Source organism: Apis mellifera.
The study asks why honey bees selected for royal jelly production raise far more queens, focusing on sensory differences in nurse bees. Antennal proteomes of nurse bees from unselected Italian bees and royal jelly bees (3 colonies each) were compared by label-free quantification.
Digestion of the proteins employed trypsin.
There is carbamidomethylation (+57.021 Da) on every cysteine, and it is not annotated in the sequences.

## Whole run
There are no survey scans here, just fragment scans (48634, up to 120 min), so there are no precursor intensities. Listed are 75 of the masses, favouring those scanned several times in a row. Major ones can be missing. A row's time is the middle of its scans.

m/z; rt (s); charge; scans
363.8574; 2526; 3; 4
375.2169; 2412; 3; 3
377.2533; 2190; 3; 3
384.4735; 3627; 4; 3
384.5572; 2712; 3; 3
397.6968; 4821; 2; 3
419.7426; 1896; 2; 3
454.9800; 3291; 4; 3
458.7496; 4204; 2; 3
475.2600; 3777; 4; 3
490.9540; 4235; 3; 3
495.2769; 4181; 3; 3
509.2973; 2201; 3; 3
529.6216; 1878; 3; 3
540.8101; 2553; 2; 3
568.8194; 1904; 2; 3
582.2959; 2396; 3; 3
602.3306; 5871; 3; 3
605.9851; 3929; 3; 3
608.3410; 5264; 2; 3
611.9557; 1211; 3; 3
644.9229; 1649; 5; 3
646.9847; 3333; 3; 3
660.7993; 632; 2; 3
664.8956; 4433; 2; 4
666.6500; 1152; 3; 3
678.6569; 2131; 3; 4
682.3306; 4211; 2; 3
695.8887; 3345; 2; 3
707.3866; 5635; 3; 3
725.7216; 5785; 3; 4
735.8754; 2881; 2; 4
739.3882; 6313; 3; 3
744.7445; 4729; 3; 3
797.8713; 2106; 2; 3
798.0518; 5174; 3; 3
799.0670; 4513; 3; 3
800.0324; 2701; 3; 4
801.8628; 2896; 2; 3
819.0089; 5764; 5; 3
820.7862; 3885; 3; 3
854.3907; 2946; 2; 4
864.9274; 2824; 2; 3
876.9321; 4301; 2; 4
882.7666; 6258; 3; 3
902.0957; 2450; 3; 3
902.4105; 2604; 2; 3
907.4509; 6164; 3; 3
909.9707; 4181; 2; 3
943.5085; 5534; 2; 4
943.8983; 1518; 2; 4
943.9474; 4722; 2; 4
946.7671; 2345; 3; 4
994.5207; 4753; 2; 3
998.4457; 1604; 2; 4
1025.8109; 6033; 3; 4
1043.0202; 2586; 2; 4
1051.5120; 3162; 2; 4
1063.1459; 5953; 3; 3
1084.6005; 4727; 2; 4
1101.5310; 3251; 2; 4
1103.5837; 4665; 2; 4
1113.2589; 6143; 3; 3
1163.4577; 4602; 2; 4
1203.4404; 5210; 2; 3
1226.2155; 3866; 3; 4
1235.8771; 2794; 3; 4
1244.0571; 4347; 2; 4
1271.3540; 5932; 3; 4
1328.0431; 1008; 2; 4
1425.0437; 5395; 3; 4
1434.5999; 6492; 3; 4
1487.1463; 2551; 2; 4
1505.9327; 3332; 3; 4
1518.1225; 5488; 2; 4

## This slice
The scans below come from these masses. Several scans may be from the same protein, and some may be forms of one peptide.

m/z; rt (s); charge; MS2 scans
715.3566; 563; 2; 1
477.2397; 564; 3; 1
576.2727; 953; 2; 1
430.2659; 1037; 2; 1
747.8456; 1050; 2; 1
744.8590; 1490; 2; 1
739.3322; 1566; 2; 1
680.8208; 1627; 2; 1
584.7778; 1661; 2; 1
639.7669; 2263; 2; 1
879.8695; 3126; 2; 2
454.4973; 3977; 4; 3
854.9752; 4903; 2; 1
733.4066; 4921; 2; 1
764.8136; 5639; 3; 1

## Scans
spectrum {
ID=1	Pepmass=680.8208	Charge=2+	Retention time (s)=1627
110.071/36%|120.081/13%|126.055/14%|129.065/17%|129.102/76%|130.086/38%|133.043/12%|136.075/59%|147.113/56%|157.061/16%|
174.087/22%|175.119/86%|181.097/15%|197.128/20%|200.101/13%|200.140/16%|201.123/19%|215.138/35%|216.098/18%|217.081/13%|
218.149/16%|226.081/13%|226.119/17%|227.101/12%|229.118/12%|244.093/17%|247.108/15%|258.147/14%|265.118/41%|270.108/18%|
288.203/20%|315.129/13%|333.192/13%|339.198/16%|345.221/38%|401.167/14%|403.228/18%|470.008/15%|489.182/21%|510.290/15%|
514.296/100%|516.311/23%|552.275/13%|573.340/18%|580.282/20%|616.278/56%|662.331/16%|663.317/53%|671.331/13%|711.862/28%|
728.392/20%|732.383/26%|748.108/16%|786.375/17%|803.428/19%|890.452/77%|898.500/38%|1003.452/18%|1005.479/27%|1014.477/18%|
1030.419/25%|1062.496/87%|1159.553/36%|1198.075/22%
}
Interpreted peaks: 174.087 is a2; 175.119 is y1; 270.108 is internal PGD; 403.228 is y3; 516.311 is y4; 580.282 is y11++; 732.383 is y6; 803.428 is y7; 890.452 is y8; 1005.479 is y9; 1062.496 is y10; 1159.553 is y11
Likeliest peptide: NSPGDSATDILDR (confident, 99%)

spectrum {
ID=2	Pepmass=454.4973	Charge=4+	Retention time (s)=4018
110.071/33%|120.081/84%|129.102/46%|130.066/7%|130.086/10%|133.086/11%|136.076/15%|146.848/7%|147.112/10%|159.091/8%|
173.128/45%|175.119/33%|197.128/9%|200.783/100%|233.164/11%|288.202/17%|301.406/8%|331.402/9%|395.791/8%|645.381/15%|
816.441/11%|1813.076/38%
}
Interpreted peaks: no assignments
Likeliest peptide: no reliable match

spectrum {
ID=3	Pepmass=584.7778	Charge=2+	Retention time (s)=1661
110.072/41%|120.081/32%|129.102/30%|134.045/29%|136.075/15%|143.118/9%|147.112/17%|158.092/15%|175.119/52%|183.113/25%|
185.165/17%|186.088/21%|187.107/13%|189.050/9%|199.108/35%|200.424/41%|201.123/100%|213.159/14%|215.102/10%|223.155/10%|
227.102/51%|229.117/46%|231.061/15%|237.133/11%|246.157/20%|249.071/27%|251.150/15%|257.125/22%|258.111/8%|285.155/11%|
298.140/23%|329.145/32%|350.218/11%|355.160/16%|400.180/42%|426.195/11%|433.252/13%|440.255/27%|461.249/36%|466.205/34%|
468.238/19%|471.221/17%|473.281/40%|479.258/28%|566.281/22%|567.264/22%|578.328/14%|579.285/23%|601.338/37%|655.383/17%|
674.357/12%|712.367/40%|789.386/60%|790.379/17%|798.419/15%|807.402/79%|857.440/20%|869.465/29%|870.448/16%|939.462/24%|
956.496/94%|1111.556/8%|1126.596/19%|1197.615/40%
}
Interpreted peaks: 110.072 is imm(H); 134.045 is y1; 201.123 is a2; 229.117 is b2; 231.061 is y2-H2O; 249.071 is y2; 329.145 is internal VND; 350.218 is internal VLH; 461.249 is b4-H2O; 466.205 is internal HVND; 479.258 is b4; 578.328 is b5; 674.357 is b6-H2O; 789.386 is b7-H2O; 790.379 is b7-NH3; 807.402 is b7
Likeliest peptide: EVLHVNDLDD (confident, 99%)

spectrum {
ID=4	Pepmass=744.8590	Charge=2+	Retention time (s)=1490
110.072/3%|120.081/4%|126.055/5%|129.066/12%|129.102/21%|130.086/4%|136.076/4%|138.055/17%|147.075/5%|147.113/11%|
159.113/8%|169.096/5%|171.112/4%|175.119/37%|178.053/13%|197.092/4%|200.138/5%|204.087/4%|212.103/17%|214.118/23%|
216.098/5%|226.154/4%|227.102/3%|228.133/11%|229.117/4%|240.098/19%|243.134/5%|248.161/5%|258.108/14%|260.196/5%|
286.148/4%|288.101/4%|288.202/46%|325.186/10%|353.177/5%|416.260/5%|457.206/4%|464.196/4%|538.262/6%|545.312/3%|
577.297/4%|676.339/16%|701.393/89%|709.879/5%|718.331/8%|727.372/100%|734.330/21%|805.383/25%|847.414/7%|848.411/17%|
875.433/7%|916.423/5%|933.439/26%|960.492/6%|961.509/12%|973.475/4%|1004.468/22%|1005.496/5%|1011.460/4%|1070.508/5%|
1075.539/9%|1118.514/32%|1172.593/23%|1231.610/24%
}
Interpreted peaks: 175.119 is y1; 240.098 is b2-H2O; 258.108 is b2; 286.148 is y2-NH3; 353.177 is b3-H2O; 416.260 is y3; 538.262 is b5-H2O; 545.312 is y4; 676.339 is y5; 805.383 is y6; 916.423 is y7-NH3; 933.439 is y7; 1004.468 is y8; 1118.514 is y9; 1231.610 is y10
Likeliest peptide: EQLNAQEMEIQR (confident, 99%)

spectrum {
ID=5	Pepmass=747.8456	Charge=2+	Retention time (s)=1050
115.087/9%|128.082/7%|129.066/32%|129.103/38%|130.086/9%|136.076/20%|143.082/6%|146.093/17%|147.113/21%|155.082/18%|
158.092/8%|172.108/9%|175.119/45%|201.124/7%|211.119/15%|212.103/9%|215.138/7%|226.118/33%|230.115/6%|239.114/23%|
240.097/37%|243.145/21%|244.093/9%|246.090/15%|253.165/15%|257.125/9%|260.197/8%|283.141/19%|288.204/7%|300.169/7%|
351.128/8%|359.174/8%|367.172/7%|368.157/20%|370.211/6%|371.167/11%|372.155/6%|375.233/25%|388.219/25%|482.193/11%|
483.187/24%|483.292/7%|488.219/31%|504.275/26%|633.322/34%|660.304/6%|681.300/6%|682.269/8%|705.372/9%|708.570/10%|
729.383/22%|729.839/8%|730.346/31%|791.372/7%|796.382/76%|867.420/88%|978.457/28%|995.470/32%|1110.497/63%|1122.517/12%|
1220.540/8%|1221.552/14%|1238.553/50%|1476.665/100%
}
Interpreted peaks: 136.076 is imm(Y); 158.092 is y1-NH3; 175.119 is y1; 201.124 is internal SL; 239.114 is b2-H2O; 240.097 is b2-NH3; 244.093 is internal QD; 257.125 is b2; 288.204 is y2; 367.172 is b3-H2O; 368.157 is b3-NH3; 375.233 is y3; 482.193 is b4-H2O; 483.187 is b4-NH3; 504.275 is y4; 633.322 is y5; 681.300 is b6-H2O; 682.269 is b6-NH3; 796.382 is y6; 867.420 is y7; 978.457 is y8-NH3; 995.470 is y8; 1110.497 is y9; 1220.540 is y10-H2O; 1221.552 is y10-NH3; 1238.553 is y10
Likeliest peptide: QQQDQAYEESLR (confident, 99%)

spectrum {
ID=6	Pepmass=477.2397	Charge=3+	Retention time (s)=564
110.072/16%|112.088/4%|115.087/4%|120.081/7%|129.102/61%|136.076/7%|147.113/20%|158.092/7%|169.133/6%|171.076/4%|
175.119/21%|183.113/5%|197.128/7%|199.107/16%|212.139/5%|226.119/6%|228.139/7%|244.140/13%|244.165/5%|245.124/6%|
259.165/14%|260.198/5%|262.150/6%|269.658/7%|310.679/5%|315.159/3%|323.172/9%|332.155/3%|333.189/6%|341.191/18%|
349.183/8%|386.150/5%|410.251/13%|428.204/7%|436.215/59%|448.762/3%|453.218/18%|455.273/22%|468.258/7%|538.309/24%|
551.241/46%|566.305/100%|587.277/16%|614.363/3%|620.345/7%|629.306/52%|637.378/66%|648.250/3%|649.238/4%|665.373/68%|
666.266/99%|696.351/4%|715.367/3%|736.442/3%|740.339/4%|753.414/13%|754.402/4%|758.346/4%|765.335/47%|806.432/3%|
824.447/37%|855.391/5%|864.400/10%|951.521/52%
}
Interpreted peaks: 112.088 is imm(R-NH3); 158.092 is y1-NH3; 175.119 is y1; 226.119 is internal PQ; 244.140 is b2; 245.124 is y2-NH3; 262.150 is y2; 323.172 is internal PPQ; 332.155 is y3-NH3; 333.189 is b6++; 341.191 is b3; 349.183 is y3; 436.215 is y4; 538.309 is a5; 551.241 is y5; 566.305 is b5; 637.378 is a6; 648.250 is y6-H2O; 649.238 is y6-NH3; 665.373 is b6; 666.266 is y6; 765.335 is y7; 864.400 is y8
Likeliest peptide: SRPPQVVDDSSSR (confident, 99%)

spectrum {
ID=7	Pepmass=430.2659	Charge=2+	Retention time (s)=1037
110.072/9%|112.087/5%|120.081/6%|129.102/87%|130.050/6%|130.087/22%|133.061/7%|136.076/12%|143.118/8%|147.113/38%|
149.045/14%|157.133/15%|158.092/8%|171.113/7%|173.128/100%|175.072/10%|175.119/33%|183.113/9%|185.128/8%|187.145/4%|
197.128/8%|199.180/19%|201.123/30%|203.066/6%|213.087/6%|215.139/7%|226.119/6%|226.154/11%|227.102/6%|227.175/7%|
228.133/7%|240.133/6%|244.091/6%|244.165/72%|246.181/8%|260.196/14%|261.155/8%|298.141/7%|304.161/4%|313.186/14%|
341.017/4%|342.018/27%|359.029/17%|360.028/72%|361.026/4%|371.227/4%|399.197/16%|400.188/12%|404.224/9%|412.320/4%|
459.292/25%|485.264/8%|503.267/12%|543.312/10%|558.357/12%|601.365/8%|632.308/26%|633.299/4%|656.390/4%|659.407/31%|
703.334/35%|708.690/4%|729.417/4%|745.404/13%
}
Interpreted peaks: 129.102 is y1-H2O; 130.087 is y1-NH3; 147.113 is y1; 173.128 is a2; 183.113 is b2-H2O; 201.123 is b2; 260.196 is y2; 313.186 is internal AQI; 371.227 is y3-NH3; 459.292 is y4; 558.357 is y5; 659.407 is y6
Likeliest peptide: SLTVAQIK (probable, 85%)

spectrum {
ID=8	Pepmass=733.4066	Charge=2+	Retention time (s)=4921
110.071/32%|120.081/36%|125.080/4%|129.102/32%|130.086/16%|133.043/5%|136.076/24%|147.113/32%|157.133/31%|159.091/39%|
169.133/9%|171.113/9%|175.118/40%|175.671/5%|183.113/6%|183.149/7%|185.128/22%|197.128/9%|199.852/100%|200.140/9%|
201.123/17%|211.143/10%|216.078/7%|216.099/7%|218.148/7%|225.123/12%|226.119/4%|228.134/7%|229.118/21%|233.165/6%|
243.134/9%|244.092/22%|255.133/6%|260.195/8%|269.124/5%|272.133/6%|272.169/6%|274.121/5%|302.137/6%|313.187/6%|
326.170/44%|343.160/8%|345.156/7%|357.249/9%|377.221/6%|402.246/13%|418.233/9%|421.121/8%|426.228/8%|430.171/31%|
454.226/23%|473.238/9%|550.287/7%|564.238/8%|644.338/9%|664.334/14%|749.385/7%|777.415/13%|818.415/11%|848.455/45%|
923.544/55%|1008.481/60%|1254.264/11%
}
Interpreted peaks: 129.102 is y1-H2O; 130.086 is y1-NH3; 147.113 is y1; 159.091 is imm(W); 216.099 is a2; 244.092 is b2; 260.195 is y2; 357.249 is y3; 430.171 is b3; 454.226 is internal IPEN; 923.544 is y8
Likeliest peptide: NEWIPENILPIK (confident, 99%)

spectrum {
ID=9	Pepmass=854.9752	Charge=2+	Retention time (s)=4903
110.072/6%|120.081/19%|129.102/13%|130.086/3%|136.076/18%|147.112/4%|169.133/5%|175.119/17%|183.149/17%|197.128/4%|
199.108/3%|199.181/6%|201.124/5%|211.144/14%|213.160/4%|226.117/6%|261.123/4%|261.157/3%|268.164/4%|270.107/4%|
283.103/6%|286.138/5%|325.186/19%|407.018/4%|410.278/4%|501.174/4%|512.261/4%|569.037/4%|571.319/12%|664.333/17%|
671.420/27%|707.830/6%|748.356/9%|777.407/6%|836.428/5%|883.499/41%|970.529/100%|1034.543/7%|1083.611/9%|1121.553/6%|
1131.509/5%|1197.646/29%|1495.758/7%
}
Interpreted peaks: 175.119 is y1; 183.149 is internal PL-CO; 201.124 is internal IS; 211.144 is internal PL; 325.186 is internal PLN; 671.420 is y6; 883.499 is y8; 970.529 is y9; 1083.611 is y10; 1197.646 is y11
Likeliest peptide: LGMPLNISPDAQALLR (probable, 90%)

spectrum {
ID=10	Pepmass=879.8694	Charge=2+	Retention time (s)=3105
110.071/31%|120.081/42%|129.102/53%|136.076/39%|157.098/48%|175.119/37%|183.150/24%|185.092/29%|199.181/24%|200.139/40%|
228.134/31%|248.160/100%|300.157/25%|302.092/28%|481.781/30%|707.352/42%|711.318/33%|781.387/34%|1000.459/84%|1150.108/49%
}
Interpreted peaks: 120.081 is imm(F); 129.102 is y1-H2O; 157.098 is a2; 185.092 is b2; 248.160 is y2; 1000.459 is y8
Likeliest peptide: SPSEDNEFIDDFDTK (possible, 60%)

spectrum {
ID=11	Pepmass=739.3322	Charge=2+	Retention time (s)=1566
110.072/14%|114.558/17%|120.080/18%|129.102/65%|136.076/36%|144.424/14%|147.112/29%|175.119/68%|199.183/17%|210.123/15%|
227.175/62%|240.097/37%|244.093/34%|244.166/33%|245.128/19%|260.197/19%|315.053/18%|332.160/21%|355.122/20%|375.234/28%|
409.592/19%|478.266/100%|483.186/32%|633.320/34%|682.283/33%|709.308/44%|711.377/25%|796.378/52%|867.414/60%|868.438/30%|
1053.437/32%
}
Compared with scan 5, the neutral mass is about 17.03 Da lighter. The peaks in common include that scan's y1, y3, y5, y6 and y7. Shifted by that mass: that scan's b2 to 240.097.
Interpreted peaks: 136.076 is imm(Y); 175.119 is y1; 240.097 is b2; 375.234 is y3; 483.186 is b4; 633.320 is y5; 682.283 is b6; 796.378 is y6; 867.414 is y7
Likeliest peptide: [-17.0265]-QQQDQAYEESLR (confident, 99%)

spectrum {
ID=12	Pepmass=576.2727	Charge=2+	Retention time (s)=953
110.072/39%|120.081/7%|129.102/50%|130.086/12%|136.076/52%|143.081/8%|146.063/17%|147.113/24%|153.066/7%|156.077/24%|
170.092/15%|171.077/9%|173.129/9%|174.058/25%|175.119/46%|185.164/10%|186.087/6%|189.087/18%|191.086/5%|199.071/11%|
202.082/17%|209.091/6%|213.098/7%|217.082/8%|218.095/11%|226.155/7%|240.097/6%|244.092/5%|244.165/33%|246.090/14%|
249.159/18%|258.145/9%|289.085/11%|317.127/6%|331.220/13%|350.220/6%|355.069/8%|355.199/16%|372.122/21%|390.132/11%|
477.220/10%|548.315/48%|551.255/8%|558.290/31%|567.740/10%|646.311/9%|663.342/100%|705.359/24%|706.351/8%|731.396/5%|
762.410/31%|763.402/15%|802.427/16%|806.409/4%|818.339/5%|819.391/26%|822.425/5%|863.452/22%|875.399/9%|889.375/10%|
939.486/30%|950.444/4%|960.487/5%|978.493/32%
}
Interpreted peaks: 146.063 is a1; 174.058 is b1; 175.119 is y1; 289.085 is b2; 372.122 is b3-H2O; 390.132 is b3; 548.315 is y5; 646.311 is y6-NH3; 663.342 is y6; 762.410 is y7; 863.452 is y8; 978.493 is y9
Likeliest peptide: [+42.0106]-MDTVDSASKR (confident, 99%)
Probable co-eluting peptide: LVHAVNEIEK, charge 2, m/z 576.33; its peaks: 147.113 is y1; 350.220 is b3; 731.396 is y6; 802.427 is y7; 939.486 is y8

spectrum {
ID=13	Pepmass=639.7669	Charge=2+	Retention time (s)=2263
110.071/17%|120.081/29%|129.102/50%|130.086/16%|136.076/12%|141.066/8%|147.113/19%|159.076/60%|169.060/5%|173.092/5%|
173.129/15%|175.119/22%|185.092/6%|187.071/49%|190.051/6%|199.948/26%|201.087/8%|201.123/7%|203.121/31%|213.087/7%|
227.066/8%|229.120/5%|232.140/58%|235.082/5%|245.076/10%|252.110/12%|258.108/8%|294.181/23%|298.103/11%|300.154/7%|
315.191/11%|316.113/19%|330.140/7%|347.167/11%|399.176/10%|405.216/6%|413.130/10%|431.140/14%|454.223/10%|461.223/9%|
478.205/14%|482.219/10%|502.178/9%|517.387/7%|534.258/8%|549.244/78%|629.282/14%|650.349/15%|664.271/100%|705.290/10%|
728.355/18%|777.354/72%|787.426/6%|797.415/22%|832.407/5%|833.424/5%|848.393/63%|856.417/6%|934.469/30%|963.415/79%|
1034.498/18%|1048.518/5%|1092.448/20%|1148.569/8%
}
Interpreted peaks: 159.076 is a2; 169.060 is b2-H2O; 173.092 is internal AE-CO; 175.119 is y1; 187.071 is b2; 201.087 is internal AE; 201.123 is internal LD-CO; 227.066 is internal ED-H2O; 229.120 is internal LD; 232.140 is y2; 245.076 is internal ED; 298.103 is b3-H2O; 300.154 is internal DAL; 316.113 is b3; 330.140 is y3-NH3; 347.167 is y3; 413.130 is b4-H2O; 431.140 is b4; 478.205 is y4; 502.178 is b5; 549.244 is y5; 664.271 is y6; 777.354 is y7; 848.393 is y8; 963.415 is y9
Likeliest peptide: DAEDALDAMDGR (confident, 99%)

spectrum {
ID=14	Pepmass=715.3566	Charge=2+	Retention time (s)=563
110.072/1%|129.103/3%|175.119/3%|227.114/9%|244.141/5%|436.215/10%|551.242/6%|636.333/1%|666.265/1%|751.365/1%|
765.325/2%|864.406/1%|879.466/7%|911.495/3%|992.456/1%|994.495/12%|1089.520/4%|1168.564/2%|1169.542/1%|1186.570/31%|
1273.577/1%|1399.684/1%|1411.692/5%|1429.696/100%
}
Same neutral mass as scan 6, at another charge and at about the same time. Recurring here: scan 6's b2, y1, y4, y5, y6 and y8.
Interpreted peaks: 175.119 is y1; 227.114 is b2-NH3; 244.141 is b2; 436.215 is y4; 551.242 is y5; 636.333 is internal PPQVVD; 666.265 is y6; 864.406 is y8; 879.466 is b8; 992.456 is y9; 994.495 is b9; 1089.520 is y10; 1168.564 is b11; 1169.542 is y11-NH3; 1186.570 is y11; 1429.696 is p
Likeliest peptide: SRPPQVVDDSSSR (confident, 99%)

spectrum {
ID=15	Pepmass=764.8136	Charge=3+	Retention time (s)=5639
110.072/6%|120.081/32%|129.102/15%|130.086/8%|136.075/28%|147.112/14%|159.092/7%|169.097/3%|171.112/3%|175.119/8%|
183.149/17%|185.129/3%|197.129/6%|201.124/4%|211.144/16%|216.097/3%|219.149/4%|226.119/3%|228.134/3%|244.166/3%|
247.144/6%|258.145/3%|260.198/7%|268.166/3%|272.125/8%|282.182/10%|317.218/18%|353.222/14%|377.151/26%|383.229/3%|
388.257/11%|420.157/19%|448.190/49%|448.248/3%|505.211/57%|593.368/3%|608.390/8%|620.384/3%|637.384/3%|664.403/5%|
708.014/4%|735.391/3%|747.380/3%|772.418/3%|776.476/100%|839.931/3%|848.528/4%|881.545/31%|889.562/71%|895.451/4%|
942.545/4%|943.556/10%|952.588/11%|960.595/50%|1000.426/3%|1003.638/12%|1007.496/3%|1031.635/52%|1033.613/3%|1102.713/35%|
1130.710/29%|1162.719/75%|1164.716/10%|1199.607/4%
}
Interpreted peaks: no assignments
Likeliest peptide: unknown

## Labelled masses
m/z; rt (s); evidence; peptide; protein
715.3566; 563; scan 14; SRPPQVVDDSSSR; FAS-associated factor 2 (A0A7M7GTX4)
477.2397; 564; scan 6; SRPPQVVDDSSSR; FAS-associated factor 2 (A0A7M7GTX4)
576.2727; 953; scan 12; [+42.0106]-MDTVDSASKR; Beta-arrestin-1 isoform X5 (A0A7M7M4V5)
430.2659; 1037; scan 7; SLTVAQIK; serine--tRNA ligase (A0A7M7R802)
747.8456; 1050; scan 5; QQQDQAYEESLR; FAS-associated factor 2 (A0A7M7GTX4)
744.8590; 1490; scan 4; EQLNAQEMEIQR; FAS-associated factor 2 (A0A7M7GTX4)
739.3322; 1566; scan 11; [-17.0265]-QQQDQAYEESLR; FAS-associated factor 2 (A0A7M7GTX4)
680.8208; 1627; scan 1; NSPGDSATDILDR; Ribosomal protein S6 kinase (A0A7M7L2E4)
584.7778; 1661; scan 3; EVLHVNDLDD; FAS-associated factor 2 (A0A7M7GTX4)
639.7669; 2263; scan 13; DAEDALDAMDGR; Serine/arginine-rich splicing factor 2 (A0A7M7R778)
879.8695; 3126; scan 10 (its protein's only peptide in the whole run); SPSEDNEFIDDFDTK (uncertain); Vacuolar protein sorting-associated protein 51 homolog (A0A7M7TG56), if the peptide is right (rests on one peptide)
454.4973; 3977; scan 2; not assigned; -
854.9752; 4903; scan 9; LGMPLNISPDAQALLR; Ribosomal protein S6 kinase (A0A7M7L2E4)
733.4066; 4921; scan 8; NEWIPENILPIK; serine--tRNA ligase (A0A7M7R802)
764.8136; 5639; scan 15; not assigned; -

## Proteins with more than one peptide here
- Scans 1 and 9: 2 peptides of Ribosomal protein S6 kinase (LOC411481, A0A7M7L2E4). These scans cover residues 311-326 and 647-659 of its 770 residues.
- Scans 3, 4, 5, 6, 11 and 14: 4 peptides of FAS-associated factor 2 (LOC412414, A0A7M7GTX4). These scans cover residues 67-79, 287-298, 323-334 and 425-434 of its 434 residues.
- Scans 7 and 8: 2 peptides of serine--tRNA ligase (413011, A0A7M7R802). These scans cover residues 98-105 and 282-293 of its 496 residues.